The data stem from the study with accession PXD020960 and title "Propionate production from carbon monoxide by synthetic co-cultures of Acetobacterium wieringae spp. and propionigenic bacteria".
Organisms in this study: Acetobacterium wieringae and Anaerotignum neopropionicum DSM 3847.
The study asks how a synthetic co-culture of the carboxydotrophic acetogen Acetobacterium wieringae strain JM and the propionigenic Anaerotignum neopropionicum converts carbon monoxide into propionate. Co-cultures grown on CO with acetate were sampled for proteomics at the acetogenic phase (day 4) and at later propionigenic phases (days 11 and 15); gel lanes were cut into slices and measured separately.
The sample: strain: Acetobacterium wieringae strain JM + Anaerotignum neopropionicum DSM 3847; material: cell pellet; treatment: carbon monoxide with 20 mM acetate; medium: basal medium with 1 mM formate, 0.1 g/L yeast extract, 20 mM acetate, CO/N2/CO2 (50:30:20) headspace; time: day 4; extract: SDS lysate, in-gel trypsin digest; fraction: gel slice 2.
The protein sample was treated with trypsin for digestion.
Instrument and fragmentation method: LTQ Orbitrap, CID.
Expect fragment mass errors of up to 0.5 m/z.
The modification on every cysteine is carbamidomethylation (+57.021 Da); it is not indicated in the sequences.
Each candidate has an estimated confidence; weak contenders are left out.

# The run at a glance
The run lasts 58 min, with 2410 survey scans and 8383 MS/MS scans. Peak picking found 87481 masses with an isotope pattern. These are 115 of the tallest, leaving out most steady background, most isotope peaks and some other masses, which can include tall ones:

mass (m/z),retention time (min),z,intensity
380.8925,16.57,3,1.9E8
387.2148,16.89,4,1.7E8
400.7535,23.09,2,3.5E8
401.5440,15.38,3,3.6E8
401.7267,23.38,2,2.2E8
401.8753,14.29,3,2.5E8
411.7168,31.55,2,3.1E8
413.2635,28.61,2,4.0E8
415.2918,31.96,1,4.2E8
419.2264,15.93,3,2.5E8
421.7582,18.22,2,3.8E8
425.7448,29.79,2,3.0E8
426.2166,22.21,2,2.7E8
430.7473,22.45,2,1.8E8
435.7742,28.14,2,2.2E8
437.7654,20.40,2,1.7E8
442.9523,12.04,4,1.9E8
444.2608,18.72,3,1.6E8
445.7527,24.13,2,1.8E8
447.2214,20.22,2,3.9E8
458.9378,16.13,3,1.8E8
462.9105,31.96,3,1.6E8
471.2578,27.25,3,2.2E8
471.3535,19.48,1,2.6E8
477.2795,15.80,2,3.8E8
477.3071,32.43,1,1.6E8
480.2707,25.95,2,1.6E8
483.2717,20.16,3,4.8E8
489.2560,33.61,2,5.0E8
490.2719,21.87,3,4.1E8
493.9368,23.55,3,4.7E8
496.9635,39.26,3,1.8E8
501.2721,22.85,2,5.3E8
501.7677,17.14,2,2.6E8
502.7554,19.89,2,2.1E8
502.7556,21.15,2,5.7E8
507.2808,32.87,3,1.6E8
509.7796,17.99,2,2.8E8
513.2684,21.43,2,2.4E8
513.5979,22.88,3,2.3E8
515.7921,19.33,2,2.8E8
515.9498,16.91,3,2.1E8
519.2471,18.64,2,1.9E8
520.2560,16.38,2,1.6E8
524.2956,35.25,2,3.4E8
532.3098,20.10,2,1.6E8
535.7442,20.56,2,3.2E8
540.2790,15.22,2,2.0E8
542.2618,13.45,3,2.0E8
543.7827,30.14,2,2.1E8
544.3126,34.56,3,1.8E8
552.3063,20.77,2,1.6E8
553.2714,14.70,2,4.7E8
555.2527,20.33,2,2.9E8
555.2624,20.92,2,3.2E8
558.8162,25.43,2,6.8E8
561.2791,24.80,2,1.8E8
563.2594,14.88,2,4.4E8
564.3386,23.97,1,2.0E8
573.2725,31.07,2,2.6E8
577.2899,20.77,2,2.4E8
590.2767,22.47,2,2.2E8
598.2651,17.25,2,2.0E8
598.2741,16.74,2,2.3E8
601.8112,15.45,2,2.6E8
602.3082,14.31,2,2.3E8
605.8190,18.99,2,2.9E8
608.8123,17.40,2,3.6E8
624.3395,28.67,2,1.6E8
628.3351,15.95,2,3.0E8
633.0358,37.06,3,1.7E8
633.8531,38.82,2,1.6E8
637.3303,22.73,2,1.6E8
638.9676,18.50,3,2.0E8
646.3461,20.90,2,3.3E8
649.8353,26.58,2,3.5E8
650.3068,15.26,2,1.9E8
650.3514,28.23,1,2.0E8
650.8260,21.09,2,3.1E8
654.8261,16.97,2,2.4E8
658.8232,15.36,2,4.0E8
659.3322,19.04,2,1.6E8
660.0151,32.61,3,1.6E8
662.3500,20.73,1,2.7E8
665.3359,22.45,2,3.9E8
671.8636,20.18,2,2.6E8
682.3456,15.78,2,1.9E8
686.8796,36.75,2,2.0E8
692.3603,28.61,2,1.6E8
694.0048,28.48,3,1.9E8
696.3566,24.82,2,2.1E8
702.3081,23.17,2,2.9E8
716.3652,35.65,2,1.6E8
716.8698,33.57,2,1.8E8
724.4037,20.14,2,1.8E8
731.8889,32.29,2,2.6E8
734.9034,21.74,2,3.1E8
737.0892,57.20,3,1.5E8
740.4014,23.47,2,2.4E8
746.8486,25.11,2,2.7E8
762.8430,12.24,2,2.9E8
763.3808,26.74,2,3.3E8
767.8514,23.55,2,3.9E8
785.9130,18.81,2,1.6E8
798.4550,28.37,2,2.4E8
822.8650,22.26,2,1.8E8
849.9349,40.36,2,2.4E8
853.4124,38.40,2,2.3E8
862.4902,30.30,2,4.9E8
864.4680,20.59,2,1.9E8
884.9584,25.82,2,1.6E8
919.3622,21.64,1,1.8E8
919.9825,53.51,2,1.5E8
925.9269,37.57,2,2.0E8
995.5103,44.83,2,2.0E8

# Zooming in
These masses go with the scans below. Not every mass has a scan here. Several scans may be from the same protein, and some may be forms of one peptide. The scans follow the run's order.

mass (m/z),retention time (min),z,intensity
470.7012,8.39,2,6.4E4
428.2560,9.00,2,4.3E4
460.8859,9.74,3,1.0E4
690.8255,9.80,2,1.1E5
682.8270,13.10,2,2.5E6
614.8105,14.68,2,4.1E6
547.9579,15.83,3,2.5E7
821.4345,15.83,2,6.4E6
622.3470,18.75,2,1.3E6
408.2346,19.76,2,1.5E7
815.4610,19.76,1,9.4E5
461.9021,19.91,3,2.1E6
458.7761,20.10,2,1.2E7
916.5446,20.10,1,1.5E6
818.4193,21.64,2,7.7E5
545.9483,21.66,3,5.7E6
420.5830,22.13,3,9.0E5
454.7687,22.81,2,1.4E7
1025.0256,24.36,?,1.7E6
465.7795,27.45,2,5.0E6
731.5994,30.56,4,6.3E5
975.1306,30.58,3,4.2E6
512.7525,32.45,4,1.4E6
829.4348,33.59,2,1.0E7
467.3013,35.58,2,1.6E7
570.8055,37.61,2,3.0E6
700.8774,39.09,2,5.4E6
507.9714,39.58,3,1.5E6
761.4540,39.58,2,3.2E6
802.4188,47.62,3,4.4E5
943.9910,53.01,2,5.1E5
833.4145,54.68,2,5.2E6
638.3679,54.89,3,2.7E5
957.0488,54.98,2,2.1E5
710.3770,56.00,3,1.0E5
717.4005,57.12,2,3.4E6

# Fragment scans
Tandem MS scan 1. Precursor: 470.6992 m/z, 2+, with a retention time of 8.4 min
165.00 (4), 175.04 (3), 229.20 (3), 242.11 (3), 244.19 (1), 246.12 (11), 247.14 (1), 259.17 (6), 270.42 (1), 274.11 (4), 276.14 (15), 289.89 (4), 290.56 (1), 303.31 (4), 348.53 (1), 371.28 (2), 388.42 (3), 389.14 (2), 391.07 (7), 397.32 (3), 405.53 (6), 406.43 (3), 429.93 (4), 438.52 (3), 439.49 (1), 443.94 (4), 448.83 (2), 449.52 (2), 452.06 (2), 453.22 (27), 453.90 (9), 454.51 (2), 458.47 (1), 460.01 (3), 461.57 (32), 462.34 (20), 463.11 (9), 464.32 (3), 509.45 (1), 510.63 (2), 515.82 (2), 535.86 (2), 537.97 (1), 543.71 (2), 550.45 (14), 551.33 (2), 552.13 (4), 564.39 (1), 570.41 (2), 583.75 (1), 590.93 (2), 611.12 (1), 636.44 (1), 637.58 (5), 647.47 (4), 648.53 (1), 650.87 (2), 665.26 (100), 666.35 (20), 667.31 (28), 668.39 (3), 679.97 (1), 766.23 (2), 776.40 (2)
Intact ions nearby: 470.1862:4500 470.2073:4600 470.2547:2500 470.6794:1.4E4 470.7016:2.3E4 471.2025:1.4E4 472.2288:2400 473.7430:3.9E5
What it could be:
  FQDSCQR, probability 95%
Explained peaks: 175.04 is y1+, 303.31 is y2+, 550.45 is y4+, 665.26 is y5+, 397.32 is y6++, 276.14 is b2+, 391.07 is b3+, 766.23 is b6+, 259.17 is b2-NH3+, 461.57 is precursor-H2O++, 551.33 is y4+ 13C, 666.35 is y5+ 13C

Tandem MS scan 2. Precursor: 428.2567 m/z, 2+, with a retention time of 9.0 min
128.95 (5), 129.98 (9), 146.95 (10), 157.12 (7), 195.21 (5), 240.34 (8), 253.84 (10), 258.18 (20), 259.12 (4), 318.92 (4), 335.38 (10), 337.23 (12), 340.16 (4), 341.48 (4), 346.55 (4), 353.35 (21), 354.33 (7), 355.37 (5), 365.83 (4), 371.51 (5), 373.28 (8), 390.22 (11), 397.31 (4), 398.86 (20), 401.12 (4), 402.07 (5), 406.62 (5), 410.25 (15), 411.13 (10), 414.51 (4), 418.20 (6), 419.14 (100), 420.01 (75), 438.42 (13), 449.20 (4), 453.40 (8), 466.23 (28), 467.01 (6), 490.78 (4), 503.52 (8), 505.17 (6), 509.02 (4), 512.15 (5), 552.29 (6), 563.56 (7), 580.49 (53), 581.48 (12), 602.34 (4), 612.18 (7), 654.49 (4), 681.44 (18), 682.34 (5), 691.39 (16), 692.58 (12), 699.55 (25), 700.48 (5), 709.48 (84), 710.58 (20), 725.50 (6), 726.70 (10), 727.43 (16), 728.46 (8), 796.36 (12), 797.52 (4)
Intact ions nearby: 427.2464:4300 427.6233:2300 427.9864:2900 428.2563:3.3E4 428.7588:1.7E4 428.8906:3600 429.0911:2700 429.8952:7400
What it could be:
  RPVLNEK, probability 99%
Explained peaks: 146.95 is y1+, 390.22 is y3+, 503.52 is y4+, 602.34 is y5+, 699.55 is y6+, 353.35 is b3+, 466.23 is b4+, 580.49 is b5+, 709.48 is b6+, 258.18 is y2-H2O+, 373.28 is y3-NH3+, 335.38 is b3-H2O+, 691.39 is b6-H2O+, 681.44 is y6-H2O+ or a6+, 419.14 is precursor-H2O++, 354.33 is b3+ 13C, 581.48 is b5+ 13C, 700.48 is y6+ 13C, 710.58 is b6+ 13C

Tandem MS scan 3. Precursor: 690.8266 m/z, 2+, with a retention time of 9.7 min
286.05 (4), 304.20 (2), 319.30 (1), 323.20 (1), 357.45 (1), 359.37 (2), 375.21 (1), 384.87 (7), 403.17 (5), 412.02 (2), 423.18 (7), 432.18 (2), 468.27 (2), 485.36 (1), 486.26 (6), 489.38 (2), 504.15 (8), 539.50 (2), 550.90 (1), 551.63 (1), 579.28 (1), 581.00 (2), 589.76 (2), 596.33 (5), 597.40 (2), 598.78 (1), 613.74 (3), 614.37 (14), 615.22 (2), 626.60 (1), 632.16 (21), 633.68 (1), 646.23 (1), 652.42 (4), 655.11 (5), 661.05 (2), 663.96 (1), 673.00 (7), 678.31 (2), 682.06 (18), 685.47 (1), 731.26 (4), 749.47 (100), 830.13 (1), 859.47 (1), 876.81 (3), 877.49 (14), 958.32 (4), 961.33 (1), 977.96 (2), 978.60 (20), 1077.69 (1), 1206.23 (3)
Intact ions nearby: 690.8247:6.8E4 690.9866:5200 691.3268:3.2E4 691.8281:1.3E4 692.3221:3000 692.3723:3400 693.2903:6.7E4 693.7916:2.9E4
What it could be:
  SDTVTQPTQTM[Oxidation]R, probability 99%
Explained peaks: 423.18 is y3+, 652.42 is y5+, 749.47 is y6+, 877.49 is y7+, 978.60 is y8+, 589.76 is y10++, 403.17 is b4+, 504.15 is b5+, 632.16 is b6+, 958.32 is b9+, 731.26 is y6-H2O+, 286.05 is b3-H2O+, 486.26 is b5-H2O+, 614.37 is b6-H2O+, 682.06 is precursor-H2O++

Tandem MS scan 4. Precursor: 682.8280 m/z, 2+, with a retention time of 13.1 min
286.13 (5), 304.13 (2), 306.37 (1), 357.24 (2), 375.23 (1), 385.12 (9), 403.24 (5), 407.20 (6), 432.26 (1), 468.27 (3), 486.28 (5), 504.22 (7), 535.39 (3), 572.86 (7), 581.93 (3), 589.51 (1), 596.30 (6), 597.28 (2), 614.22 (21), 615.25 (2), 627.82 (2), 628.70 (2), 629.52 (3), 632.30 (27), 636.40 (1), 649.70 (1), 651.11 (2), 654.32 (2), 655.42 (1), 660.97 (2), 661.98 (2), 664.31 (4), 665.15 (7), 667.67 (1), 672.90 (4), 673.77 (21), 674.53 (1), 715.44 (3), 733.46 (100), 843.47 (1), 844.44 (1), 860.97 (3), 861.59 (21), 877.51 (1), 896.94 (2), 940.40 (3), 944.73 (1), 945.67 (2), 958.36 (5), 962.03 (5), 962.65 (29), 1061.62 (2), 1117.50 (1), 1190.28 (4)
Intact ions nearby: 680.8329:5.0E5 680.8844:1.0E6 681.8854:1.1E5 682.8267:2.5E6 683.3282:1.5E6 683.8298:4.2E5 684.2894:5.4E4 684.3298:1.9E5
Against scan 3, the neutral mass is about 16.00 Da lighter. Recurring here: scan 3's b4+, b5+, b6+ and b9+. Moved by the same mass, divided by the ion's charge: scan 3's y3+ to 407.20, y6+ to 733.46, y7+ to 861.59, y8+ to 962.65, y10++ to 581.93.
What it could be:
  SDTVTQPTQTMR, probability 99%
Explained peaks: 407.20 is y3+, 535.39 is y4+, 733.46 is y6+, 861.59 is y7+, 962.65 is y8+, 1061.62 is y9+, 581.93 is y10++, 403.24 is b4+, 504.22 is b5+, 632.30 is b6+, 958.36 is b9+, 715.44 is y6-H2O+, 572.86 is y10-H2O++, 286.13 is b3-H2O+, 385.12 is b4-H2O+, 486.28 is b5-H2O+, 614.22 is b6-H2O+, 940.40 is b9-H2O+, 673.77 is precursor-H2O++

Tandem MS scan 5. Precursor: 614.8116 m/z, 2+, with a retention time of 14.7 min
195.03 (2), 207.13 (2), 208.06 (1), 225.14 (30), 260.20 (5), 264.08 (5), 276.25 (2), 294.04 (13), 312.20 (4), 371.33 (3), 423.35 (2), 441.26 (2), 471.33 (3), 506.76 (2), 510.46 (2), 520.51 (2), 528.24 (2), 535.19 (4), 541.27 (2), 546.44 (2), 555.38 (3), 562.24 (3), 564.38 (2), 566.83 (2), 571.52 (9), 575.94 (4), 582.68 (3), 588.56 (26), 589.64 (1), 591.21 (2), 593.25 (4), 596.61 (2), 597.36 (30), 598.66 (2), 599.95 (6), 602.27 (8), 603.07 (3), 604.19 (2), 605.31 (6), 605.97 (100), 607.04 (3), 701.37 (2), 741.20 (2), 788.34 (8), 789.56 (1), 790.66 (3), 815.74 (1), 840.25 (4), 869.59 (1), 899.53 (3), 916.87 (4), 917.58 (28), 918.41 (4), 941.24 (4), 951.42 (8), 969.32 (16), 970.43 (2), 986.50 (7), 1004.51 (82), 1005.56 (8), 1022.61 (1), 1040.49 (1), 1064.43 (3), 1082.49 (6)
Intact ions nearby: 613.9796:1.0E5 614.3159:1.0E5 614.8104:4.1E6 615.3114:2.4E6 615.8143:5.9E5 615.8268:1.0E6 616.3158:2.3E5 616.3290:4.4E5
What it could be: no reliable match

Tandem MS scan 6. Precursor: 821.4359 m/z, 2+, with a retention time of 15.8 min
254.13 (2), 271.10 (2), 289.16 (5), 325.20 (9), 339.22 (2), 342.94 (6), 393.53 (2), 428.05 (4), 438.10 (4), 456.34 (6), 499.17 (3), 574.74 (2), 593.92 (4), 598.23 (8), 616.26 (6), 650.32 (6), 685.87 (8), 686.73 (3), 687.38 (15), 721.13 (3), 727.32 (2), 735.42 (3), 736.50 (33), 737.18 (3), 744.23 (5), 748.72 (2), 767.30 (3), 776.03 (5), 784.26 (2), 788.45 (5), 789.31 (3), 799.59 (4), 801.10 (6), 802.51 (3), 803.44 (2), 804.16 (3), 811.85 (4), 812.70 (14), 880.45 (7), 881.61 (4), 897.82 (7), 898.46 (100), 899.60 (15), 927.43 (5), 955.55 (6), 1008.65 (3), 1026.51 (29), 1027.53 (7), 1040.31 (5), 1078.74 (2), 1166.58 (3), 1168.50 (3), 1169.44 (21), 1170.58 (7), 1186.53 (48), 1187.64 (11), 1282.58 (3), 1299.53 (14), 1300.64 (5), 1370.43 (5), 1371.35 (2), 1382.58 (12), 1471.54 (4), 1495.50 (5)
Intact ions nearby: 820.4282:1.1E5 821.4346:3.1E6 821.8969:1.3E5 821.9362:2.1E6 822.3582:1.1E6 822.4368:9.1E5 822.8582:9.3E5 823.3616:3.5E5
What it could be:
  AVTAICKPNPNSELK, probability 99%
Explained peaks: 687.38 is y6+, 898.46 is y8+, 1026.51 is y9+, 1186.53 is y10+, 593.92 is y10++, 1299.53 is y11+, 650.32 is y11++, 685.87 is y12++, 736.50 is y13++, 456.34 is b5+, 616.26 is b6+, 744.23 is b7+, 955.55 is b9+, 1166.58 is b11+, 1382.58 is b13+, 784.26 is y7-NH3+, 880.45 is y8-H2O+, 1168.50 is y10-H2O+, 1169.44 is y10-NH3+, 1282.58 is y11-NH3+, 254.13 is b3-H2O+, 325.20 is b4-H2O+, 438.10 is b5-H2O+, 598.23 is b6-H2O+, 927.43 is a9+, 812.70 is precursor-H2O++, 881.61 is y8-H2O+ 13C, 899.60 is y8+ 13C, 1027.53 is y9+ 13C, 1170.58 is y10-NH3+ 13C, 1187.64 is y10+ 13C, 1300.64 is y11+ 13C

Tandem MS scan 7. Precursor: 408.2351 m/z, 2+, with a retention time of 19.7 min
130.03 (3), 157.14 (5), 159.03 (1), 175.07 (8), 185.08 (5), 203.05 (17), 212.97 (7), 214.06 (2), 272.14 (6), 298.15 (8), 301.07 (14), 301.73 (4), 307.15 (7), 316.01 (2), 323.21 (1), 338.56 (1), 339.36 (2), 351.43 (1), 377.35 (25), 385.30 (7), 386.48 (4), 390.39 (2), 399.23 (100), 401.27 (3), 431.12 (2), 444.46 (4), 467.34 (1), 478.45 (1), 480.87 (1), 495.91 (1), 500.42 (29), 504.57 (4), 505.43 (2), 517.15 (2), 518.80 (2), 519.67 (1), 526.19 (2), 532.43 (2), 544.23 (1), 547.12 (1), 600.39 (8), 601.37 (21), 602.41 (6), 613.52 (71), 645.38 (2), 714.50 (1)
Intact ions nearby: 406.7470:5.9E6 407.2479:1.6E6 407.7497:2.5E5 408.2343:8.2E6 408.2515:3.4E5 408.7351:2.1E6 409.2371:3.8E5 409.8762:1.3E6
What it could be:
  TTIDLPR, probability 99%
Explained peaks: 272.14 is y2+, 385.30 is y3+, 500.42 is y4+, 613.52 is y5+, 307.15 is y5++, 203.05 is b2+, 157.14 is y1-H2O+, 185.08 is b2-H2O+, 298.15 is b3-H2O+, 526.19 is b5-H2O+, 175.07 is y1+ or a2+, 399.23 is precursor-H2O++

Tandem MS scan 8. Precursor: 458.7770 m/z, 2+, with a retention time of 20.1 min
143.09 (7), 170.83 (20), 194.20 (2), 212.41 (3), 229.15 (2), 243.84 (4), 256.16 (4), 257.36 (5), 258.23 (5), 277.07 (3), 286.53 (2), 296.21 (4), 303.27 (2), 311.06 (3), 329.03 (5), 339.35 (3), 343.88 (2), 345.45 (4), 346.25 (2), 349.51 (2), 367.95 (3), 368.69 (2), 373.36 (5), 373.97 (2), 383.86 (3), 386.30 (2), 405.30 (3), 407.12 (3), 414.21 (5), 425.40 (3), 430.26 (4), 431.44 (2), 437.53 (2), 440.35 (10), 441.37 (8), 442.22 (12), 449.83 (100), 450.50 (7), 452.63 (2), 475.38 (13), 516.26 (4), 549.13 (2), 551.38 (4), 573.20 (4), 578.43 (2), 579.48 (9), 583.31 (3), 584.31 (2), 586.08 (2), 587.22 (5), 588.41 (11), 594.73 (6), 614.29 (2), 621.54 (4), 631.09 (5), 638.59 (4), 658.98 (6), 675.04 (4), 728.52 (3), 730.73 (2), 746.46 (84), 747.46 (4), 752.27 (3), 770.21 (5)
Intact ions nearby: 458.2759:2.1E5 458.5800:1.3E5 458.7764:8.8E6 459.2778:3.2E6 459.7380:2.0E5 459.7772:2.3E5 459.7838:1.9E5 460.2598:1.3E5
What it could be:
  GISAINTLK, probability 99%
Explained peaks: 475.38 is y4+, 588.41 is y5+, 746.46 is y7+, 170.83 is b2+, 258.23 is b3+, 329.03 is b4+, 442.22 is b5+, 311.06 is b4-H2O+, 143.09 is a2+, 449.83 is precursor-H2O++, 747.46 is y7+ 13C

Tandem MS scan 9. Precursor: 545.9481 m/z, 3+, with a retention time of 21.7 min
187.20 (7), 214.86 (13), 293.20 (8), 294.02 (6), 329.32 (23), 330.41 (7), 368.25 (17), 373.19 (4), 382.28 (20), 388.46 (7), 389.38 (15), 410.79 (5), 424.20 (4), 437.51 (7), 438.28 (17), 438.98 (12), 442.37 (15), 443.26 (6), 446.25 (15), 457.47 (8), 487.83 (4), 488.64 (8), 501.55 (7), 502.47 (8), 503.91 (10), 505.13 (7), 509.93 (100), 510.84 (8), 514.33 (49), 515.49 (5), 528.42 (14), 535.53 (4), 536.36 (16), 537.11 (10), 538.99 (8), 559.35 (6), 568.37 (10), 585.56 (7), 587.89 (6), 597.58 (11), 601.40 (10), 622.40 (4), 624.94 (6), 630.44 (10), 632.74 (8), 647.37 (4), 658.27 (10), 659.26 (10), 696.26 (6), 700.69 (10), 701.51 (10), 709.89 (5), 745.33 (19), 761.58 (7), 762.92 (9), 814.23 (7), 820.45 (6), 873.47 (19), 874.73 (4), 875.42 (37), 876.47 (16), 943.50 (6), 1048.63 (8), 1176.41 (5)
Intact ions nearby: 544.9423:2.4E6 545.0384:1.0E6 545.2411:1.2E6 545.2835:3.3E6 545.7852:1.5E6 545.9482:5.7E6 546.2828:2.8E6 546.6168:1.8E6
What it could be:
  ASAHGEPLGADEIGLAK, probability 99%
Explained peaks: 388.46 is y4+, 630.44 is y6+, 873.47 is y9+, 424.20 is b5+, 382.28 is b8++, 820.45 is b9+, 410.79 is b9++, 446.25 is b10++, 503.91 is b11++, 568.37 is b12++, 624.94 is b13++, 709.89 is b15++, 559.35 is b12-H2O++, 745.33 is y7+ or b16++

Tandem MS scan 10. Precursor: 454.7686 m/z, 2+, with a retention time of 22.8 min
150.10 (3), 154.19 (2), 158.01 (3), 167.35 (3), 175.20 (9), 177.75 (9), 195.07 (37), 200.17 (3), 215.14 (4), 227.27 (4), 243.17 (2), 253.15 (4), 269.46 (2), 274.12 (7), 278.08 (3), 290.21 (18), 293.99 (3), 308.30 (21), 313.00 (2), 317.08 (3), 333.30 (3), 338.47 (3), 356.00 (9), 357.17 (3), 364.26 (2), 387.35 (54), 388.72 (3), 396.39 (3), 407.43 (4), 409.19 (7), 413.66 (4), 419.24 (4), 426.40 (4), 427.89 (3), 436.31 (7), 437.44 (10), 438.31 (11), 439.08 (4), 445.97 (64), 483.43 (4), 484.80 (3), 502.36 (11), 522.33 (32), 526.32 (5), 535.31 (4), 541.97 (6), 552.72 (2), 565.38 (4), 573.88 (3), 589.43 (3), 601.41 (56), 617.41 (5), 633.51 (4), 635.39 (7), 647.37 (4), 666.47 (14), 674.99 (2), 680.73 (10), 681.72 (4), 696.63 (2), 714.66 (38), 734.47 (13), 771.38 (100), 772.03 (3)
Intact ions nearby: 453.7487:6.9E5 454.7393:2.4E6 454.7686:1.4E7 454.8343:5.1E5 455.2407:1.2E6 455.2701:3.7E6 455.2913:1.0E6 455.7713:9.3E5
What it could be:
  HGIVDLVR, probability 99%
Explained peaks: 175.20 is y1+, 387.35 is y3+, 502.36 is y4+, 601.41 is y5+, 714.66 is y6+, 771.38 is y7+, 195.07 is b2+, 308.30 is b3+, 407.43 is b4+, 522.33 is b5+, 635.39 is b6+, 734.47 is b7+, 290.21 is b3-H2O+, 617.41 is b6-H2O+, 445.97 is precursor-H2O++

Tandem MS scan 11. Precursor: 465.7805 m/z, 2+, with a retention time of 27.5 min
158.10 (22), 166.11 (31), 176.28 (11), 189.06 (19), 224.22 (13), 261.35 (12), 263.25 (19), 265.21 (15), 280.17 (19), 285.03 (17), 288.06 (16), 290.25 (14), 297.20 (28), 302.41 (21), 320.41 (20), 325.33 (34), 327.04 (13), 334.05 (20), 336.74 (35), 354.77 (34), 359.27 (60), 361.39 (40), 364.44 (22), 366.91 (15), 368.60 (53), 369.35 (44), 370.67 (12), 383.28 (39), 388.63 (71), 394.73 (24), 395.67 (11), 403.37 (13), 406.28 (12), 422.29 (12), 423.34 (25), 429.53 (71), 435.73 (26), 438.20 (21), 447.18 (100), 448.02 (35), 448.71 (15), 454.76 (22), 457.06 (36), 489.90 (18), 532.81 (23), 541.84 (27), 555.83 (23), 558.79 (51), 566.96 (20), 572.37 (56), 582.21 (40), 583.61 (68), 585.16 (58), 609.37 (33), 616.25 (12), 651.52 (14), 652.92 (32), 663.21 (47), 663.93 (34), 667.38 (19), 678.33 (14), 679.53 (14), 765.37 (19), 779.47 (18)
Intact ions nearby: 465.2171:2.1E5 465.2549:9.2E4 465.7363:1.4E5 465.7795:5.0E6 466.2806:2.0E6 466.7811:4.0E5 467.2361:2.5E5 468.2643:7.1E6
What it could be: no reliable match

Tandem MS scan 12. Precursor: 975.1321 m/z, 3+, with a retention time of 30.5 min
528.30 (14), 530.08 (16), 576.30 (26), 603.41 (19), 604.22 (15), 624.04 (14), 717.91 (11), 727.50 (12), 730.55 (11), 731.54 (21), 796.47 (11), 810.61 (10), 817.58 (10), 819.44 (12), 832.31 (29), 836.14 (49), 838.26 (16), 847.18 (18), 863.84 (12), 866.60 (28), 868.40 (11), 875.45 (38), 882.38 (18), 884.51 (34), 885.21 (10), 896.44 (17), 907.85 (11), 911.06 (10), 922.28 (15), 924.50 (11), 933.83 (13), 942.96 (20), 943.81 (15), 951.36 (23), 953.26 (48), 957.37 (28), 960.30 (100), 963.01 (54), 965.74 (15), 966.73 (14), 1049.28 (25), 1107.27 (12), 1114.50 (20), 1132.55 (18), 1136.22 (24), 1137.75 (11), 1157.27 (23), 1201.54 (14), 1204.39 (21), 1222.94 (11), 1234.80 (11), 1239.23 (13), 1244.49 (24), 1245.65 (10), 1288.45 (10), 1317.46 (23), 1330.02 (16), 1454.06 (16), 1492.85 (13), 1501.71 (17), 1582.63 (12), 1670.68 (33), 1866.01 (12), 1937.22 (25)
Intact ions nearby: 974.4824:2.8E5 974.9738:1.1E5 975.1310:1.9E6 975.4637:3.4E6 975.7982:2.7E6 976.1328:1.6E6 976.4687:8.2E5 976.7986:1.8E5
What it could be:
  HVTVVPEQELPDGDFTTAPYPNPEDR, probability 90%
Explained peaks: 727.50 is y6+, 896.44 is y16++, 953.26 is y17++, 1132.55 is b10+, 832.31 is b15++, 1866.01 is b17+, 933.83 is b17++, 1114.50 is b10-H2O+, 924.50 is b17-H2O++, 960.30 is b18-H2O++

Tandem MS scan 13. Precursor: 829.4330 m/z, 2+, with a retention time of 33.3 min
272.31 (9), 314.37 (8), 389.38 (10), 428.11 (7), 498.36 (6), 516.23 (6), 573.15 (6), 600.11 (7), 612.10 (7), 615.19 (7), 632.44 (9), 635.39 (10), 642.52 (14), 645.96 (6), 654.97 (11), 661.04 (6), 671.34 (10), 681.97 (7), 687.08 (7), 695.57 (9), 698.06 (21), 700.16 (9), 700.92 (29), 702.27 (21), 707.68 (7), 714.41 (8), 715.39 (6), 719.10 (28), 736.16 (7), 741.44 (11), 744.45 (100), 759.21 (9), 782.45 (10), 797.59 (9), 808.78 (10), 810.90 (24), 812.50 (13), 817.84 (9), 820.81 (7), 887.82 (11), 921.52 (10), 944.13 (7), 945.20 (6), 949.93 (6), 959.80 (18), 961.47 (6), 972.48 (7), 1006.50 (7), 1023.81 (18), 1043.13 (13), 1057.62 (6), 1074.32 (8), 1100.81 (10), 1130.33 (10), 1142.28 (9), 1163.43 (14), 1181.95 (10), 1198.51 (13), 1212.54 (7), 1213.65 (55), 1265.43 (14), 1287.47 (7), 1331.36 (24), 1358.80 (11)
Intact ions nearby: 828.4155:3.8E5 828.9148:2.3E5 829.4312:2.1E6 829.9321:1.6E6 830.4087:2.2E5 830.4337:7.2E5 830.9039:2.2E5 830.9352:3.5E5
What it could be:
  AVPNLFGGSADLAPSNK, probability 90%
Explained peaks: 516.23 is y5+, 744.45 is y7+, 1163.43 is y12+, 642.52 is b6+, 1213.65 is b13+, 498.36 is y5-H2O+, 687.08 is y14-H2O++, 671.34 is a7+

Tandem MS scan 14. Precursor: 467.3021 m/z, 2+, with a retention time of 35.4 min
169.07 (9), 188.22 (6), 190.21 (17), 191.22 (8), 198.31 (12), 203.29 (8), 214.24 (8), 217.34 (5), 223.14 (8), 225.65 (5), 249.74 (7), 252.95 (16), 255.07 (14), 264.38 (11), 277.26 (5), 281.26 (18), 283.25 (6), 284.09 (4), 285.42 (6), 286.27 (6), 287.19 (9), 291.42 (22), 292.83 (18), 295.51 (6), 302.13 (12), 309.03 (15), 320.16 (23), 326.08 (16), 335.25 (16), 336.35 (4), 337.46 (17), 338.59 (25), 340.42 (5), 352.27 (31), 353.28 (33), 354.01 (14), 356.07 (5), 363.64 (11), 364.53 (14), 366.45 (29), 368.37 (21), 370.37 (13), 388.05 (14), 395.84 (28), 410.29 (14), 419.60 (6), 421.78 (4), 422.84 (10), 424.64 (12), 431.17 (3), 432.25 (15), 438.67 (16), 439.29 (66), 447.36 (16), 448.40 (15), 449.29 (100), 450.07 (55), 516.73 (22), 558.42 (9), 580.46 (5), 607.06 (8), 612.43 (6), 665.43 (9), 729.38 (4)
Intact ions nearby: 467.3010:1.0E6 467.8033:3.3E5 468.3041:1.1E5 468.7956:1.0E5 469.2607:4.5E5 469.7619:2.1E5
What it could be: unidentified

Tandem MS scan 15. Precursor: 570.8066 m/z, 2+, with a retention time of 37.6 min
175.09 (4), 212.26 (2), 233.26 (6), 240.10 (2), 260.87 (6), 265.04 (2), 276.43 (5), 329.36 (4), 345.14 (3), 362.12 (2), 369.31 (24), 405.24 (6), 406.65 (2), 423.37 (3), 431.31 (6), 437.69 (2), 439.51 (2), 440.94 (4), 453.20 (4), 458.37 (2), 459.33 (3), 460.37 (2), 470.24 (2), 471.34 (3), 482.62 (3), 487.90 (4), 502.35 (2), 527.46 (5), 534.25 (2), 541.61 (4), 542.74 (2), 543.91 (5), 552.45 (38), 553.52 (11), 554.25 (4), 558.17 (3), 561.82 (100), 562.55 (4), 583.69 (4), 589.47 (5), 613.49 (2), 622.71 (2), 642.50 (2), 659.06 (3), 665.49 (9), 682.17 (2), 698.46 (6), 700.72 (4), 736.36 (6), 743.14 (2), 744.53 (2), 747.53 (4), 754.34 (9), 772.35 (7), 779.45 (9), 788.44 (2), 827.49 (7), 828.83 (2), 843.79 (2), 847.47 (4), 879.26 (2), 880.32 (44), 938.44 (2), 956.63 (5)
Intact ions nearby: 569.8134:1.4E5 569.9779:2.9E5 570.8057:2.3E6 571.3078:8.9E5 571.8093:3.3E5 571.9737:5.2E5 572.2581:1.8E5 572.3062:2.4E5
What it could be:
  FLTNIFETR, probability 99%
Explained peaks: 175.09 is y1+, 405.24 is y3+, 552.45 is y4+, 665.49 is y5+, 779.45 is y6+, 880.32 is y7+, 362.12 is b3+, 589.47 is b5+, 736.36 is b6+, 534.25 is y4-H2O+, 458.37 is b4-H2O+, 459.33 is b4-NH3+, 847.47 is b7-H2O+, 233.26 is a2+, 561.82 is precursor-H2O++, 553.52 is y4+ 13C

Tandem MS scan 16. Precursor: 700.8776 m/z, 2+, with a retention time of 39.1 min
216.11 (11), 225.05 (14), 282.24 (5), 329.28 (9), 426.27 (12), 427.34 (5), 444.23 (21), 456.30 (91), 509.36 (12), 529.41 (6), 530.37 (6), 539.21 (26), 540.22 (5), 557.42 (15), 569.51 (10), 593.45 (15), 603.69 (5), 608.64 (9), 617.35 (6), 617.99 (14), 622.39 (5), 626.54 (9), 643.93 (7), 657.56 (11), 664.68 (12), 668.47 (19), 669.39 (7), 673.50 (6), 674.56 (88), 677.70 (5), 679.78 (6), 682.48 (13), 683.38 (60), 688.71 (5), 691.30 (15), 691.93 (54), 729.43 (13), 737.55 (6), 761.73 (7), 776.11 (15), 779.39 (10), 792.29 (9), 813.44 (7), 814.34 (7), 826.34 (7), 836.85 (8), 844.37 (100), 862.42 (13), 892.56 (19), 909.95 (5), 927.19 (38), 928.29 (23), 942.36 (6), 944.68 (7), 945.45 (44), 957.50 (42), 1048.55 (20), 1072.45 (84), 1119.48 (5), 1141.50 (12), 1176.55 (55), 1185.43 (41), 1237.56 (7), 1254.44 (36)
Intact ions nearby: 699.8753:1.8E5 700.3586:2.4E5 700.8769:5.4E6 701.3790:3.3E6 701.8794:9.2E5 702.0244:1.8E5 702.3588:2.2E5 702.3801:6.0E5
What it could be:
  SHGAGVLDVLTGFK, probability 99%
Explained peaks: 779.39 is y7+, 892.56 is y8+, 1048.55 is y10+, 1119.48 is y11+, 1176.55 is y12+, 657.56 is y13++, 225.05 is b2+, 282.24 is b3+, 509.36 is b6+, 622.39 is b7+, 737.55 is b8+, 1254.44 is b13+, 691.93 is precursor-H2O++

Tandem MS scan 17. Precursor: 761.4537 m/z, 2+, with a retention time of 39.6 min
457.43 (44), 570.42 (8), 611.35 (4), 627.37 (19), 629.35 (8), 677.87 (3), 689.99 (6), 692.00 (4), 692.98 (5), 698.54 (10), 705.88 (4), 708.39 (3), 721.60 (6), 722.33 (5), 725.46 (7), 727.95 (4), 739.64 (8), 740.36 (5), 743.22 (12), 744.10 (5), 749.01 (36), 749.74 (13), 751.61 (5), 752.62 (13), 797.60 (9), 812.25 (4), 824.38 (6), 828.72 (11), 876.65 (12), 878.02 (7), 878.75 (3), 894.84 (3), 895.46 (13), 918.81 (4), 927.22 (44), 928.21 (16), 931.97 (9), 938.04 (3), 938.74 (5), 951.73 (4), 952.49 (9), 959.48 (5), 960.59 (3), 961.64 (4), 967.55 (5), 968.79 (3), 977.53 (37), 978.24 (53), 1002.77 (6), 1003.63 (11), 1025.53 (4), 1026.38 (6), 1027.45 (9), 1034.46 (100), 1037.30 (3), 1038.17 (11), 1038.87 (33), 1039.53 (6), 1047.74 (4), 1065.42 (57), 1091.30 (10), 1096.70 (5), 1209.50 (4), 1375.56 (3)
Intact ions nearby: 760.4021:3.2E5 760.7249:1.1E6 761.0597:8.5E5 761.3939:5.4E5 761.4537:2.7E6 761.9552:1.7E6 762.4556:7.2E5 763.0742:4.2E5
What it could be:
  QAIIEGIVAGIPNVK, probability 99%
Explained peaks: 457.43 is y4+, 570.42 is y5+, 627.37 is y6+, 698.54 is y7+, 797.60 is y8+, 967.55 is y10+, 1096.70 is y11+, 725.46 is b7+, 824.38 is b8+, 895.46 is b9+, 952.49 is b10+, 1065.42 is b11+, 708.39 is b7-NH3+, 1047.74 is b11-H2O+, 752.62 is precursor-H2O++

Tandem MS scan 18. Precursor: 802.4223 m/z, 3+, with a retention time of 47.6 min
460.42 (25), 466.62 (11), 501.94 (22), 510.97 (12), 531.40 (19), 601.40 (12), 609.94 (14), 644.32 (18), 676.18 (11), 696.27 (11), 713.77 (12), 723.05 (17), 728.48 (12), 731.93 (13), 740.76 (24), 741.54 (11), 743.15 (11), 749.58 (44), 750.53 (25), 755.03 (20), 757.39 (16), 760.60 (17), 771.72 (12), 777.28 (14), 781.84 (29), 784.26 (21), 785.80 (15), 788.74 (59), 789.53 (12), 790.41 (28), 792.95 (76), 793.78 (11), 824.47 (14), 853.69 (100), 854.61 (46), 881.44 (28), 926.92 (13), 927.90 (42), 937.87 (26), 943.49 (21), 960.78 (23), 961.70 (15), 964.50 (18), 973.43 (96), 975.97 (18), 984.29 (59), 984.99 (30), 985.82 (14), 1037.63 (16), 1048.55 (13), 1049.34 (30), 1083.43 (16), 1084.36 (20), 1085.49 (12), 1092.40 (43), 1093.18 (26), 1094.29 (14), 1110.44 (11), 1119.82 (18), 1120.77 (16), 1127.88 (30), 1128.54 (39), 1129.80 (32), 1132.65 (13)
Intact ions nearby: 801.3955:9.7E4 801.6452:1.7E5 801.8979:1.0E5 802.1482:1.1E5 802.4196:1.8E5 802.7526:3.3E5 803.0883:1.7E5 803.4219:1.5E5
What it could be:
  KVYGPDGGQMVTASADALIAEIAK, probability 90%
Explained peaks: 460.42 is y4+, 531.40 is y5+, 644.32 is y6+, 757.39 is y7+, 943.49 is y9+, 1132.65 is b11+, 696.27 is b14++, 731.93 is b15++, 881.44 is b18++, 973.43 is b20++

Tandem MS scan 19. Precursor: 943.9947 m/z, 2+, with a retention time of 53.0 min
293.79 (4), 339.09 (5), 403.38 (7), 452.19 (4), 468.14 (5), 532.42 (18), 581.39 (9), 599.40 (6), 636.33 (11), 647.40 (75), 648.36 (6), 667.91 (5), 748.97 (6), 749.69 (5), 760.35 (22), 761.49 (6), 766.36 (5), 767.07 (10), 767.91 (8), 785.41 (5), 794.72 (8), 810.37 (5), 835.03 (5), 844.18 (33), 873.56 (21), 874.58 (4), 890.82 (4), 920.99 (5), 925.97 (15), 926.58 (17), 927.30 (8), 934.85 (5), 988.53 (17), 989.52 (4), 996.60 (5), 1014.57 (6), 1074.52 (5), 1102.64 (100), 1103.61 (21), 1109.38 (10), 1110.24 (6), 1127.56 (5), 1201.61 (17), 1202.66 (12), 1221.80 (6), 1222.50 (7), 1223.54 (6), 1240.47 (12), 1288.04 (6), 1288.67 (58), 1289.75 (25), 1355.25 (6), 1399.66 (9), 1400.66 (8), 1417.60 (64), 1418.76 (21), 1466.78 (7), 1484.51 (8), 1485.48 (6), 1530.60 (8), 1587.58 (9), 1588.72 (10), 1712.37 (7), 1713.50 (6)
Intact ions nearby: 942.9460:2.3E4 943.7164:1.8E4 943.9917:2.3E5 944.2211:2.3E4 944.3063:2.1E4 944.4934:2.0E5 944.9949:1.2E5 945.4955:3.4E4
What it could be:
  LSVGIESVNDLIDELDR, probability 99%
Explained peaks: 403.38 is y3+, 532.42 is y4+, 647.40 is y5+, 760.35 is y6+, 873.56 is y7+, 988.53 is y8+, 1102.64 is y9+, 1201.61 is y10+, 1288.67 is y11+, 1417.60 is y12+, 1530.60 is y13+, 1587.58 is y14+, 794.72 is y14++, 844.18 is y15++, 599.40 is b6+, 785.41 is b8+, 1014.57 is b10+, 1127.56 is b11+, 1240.47 is b12+, 1399.66 is y12-H2O+, 835.03 is y15-H2O++, 339.09 is b4-H2O+, 452.19 is b5-H2O+, 581.39 is b6-H2O+, 996.60 is b10-H2O+, 1466.78 is b14-H2O+, 648.36 is y5+ 13C, 761.49 is y6+ 13C, 874.58 is y7+ 13C, 989.52 is y8+ 13C, 1103.61 is y9+ 13C, 1202.66 is y10+ 13C, 1289.75 is y11+ 13C, 1400.66 is y12-H2O+ 13C, 1418.76 is y12+ 13C, 1588.72 is y14+ 13C

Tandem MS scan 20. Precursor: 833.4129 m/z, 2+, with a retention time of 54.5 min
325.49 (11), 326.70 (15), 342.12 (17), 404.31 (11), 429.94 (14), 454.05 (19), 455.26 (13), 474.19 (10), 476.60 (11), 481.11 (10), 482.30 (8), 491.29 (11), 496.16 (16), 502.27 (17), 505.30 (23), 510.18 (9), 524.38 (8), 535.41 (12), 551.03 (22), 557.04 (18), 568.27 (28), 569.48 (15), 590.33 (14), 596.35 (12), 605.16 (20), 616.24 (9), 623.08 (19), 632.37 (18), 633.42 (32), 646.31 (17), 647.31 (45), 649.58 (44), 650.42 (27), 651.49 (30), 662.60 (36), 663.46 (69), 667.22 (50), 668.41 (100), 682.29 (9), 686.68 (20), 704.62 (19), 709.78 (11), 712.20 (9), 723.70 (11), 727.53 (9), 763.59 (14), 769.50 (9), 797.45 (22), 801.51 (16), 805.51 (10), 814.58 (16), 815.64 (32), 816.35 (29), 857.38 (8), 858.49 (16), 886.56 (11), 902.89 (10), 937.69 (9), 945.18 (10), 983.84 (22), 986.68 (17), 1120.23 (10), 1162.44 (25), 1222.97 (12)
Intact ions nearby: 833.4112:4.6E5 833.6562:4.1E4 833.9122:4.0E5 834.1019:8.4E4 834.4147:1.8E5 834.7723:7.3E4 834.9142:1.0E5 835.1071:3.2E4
What it could be: no confident match

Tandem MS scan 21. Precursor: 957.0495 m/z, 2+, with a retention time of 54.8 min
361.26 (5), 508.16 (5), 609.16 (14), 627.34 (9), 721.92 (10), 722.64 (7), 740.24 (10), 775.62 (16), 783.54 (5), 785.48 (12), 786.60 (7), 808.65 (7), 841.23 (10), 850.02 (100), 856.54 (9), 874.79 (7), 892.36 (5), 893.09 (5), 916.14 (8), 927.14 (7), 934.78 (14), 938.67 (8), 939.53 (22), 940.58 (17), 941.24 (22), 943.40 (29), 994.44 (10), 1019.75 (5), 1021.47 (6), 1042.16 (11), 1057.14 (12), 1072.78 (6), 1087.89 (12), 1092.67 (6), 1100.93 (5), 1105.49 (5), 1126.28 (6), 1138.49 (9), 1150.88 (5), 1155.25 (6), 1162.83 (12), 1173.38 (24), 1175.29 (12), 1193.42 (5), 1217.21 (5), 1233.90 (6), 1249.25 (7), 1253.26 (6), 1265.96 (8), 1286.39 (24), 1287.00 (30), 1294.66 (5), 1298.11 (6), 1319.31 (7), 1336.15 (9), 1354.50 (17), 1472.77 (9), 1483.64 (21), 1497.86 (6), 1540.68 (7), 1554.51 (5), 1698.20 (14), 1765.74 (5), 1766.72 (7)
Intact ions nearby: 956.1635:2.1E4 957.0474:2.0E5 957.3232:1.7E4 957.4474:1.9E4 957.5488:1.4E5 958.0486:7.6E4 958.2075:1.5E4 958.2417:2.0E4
What it could be:
  TLPESVITESALIEGLLK, probability 99%
Explained peaks: 785.48 is y7+, 856.54 is y8+, 943.40 is y9+, 1173.38 is y11+, 1286.39 is y12+, 1472.77 is y14+, 850.02 is y16++, 627.34 is b6+, 740.24 is b7+, 841.23 is b8+, 1057.14 is b10+, 1354.50 is b13+, 1483.64 is b14+, 1540.68 is b15+, 1766.72 is b17+, 609.16 is b6-H2O+, 786.60 is y7+ 13C

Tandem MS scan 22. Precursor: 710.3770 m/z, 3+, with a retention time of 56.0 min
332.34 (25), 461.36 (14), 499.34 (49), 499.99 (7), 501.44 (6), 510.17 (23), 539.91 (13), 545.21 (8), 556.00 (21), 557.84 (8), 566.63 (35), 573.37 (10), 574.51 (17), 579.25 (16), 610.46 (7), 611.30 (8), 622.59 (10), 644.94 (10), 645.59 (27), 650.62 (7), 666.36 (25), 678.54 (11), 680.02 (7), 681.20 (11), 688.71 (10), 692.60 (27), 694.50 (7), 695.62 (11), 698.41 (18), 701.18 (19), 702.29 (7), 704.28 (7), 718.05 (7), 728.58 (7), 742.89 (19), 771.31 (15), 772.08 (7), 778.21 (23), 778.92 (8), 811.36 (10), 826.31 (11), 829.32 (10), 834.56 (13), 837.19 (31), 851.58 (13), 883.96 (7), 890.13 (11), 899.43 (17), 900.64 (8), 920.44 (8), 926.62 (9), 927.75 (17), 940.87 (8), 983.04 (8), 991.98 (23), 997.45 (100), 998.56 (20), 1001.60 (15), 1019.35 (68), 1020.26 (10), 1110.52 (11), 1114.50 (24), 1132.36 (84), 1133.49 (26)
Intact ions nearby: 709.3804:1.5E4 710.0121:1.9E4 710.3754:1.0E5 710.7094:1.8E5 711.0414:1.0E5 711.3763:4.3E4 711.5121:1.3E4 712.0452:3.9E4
What it could be:
  M[Oxidation]TPNITDMVIPAIAAIEGGAK, probability 90%
Explained peaks: 332.34 is y4+, 461.36 is y5+, 574.51 is y6+, 829.32 is y9+, 997.45 is y11+, 499.34 is y11++, 1110.52 is y12+, 556.00 is y12++, 728.58 is y15++, 573.37 is b5+, 920.44 is b8+, 1019.35 is b9+, 1132.36 is b10+, 566.63 is b10++, 742.89 is b14++, 899.43 is b17++, 771.31 is b7-H2O+, 1114.50 is b10-H2O+, 557.84 is b10-H2O++, 545.21 is a5+, 698.41 is y8-H2O+ or b13-H2O++, 991.98 is b20++ or y20++, 998.56 is y11+ 13C, 1020.26 is b9+ 13C, 1133.49 is b10+ 13C

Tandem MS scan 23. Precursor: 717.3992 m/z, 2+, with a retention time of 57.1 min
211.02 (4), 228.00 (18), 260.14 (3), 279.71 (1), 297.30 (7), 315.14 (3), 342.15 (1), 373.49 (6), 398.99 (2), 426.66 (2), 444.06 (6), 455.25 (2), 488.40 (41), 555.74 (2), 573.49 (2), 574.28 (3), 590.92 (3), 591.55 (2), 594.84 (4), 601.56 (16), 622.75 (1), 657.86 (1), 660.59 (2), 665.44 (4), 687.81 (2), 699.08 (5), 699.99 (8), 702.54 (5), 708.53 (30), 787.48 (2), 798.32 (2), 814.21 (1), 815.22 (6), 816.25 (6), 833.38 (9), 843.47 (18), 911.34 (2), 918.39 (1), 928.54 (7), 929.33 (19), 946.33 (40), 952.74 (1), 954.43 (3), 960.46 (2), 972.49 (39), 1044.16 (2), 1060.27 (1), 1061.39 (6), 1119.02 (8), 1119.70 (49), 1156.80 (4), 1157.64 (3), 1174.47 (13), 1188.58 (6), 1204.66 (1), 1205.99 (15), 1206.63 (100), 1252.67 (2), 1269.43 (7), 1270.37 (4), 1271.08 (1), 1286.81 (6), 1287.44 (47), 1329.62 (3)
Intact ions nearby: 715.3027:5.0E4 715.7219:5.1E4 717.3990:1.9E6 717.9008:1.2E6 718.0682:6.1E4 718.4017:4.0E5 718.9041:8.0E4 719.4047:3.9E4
What it could be:
  NLSFEEILDLIK, probability 99%
Explained peaks: 260.14 is y2+, 488.40 is y4+, 601.56 is y5+, 843.47 is y7+, 972.49 is y8+, 1119.70 is y9+, 1206.63 is y10+, 228.00 is b2+, 315.14 is b3+, 833.38 is b7+, 946.33 is b8+, 1061.39 is b9+, 1174.47 is b10+, 1287.44 is b11+, 954.43 is y8-H2O+, 1188.58 is y10-H2O+, 211.02 is b2-NH3+, 297.30 is b3-H2O+, 444.06 is b4-H2O+, 574.28 is b5-NH3+, 815.22 is b7-H2O+, 816.25 is b7-NH3+, 928.54 is b8-H2O+, 929.33 is b8-NH3+, 708.53 is precursor-H2O++

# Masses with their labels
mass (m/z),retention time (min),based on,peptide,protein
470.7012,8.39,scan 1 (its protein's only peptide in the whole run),FQDSCQR,Branched-chain-amino-acid aminotransferase (A0A1F2PGB5) (rests on one peptide)
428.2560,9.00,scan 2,RPVLNEK,preA
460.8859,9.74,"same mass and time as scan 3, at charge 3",SDTVTQPTQTM[Oxidation]R,ltaA
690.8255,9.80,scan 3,SDTVTQPTQTM[Oxidation]R,ltaA
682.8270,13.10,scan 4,SDTVTQPTQTMR,ltaA
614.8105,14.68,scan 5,no label,-
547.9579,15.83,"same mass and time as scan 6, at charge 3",AVTAICKPNPNSELK,Phosphoglucomutase (A0ABY6HFD0)
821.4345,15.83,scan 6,AVTAICKPNPNSELK,Phosphoglucomutase (A0ABY6HFD0)
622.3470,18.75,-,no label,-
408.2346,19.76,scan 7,TTIDLPR,Phosphoglucomutase (A0ABY6HFD0)
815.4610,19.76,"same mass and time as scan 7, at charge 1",TTIDLPR,Phosphoglucomutase (A0ABY6HFD0)
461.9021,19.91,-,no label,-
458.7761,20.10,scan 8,GISAINTLK,preA
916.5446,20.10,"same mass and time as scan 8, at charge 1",GISAINTLK,preA
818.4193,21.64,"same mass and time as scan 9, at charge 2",ASAHGEPLGADEIGLAK,tkt
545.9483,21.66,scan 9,ASAHGEPLGADEIGLAK,tkt
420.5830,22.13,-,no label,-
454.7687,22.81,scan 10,HGIVDLVR,moaA
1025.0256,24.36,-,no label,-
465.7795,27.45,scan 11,no label,-
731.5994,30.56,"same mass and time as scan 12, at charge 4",HVTVVPEQELPDGDFTTAPYPNPEDR,Phosphoglucomutase (A0ABY6HFD0)
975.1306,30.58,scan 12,HVTVVPEQELPDGDFTTAPYPNPEDR,Phosphoglucomutase (A0ABY6HFD0)
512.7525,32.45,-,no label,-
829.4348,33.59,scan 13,AVPNLFGGSADLAPSNK,tkt
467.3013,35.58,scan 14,no label,-
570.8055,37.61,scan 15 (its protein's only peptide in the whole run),FLTNIFETR,Glycosyltransferase family 4 protein (A0A5D0WH45) (rests on one peptide)
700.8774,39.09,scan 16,SHGAGVLDVLTGFK,Phosphoglucomutase (A0ABY6HFD0)
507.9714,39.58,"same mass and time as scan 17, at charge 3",QAIIEGIVAGIPNVK,rlmD
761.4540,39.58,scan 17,QAIIEGIVAGIPNVK,rlmD
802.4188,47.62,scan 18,KVYGPDGGQMVTASADALIAEIAK,Phosphoglucomutase (A0ABY6HFD0)
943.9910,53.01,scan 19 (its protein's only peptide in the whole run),LSVGIESVNDLIDELDR,PLP-dependent transferase (A0A5D0WWT7) (rests on one peptide)
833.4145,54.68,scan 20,no label,-
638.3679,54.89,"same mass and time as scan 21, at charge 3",TLPESVITESALIEGLLK,ltaA
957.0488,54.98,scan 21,TLPESVITESALIEGLLK,ltaA
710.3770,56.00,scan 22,M[Oxidation]TPNITDMVIPAIAAIEGGAK,preA
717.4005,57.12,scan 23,NLSFEEILDLIK,moaA

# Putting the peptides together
- Scans 2, 8 and 22: 3 peptides of Dihydroorotate dehydrogenase B (NAD(+)), catalytic subunit (preA, A0A136WDB8, Anaerotignum neopropionicum). These scans cover residues 176-205 and 371-377 of its 417 residues.
- Scans 3, 4 and 21: 2 peptides of L-allo-threonine aldolase (ltaA, A0A1F2PEK3). These scans cover residues 7-18 and 285-302 of its 343 residues.
- Scans 6, 7, 12, 16 and 18: 5 peptides of Phosphoglucomutase (LNN31_01180, A0ABY6HFD0). These scans cover residues 155-178, 213-227, 252-277, 361-374 and 505-511 of its 565 residues.
- Scans 9 and 13: 2 peptides of Transketolase (tkt, A0A136WCQ8, Anaerotignum neopropionicum). These scans cover residues 258-274 and 368-384 of its 660 residues.
- Scans 10 and 23: 2 peptides of GTP 3',8-cyclase (moaA, A0ABY6HB70). These scans cover residues 41-52 and 73-80 of its 319 residues.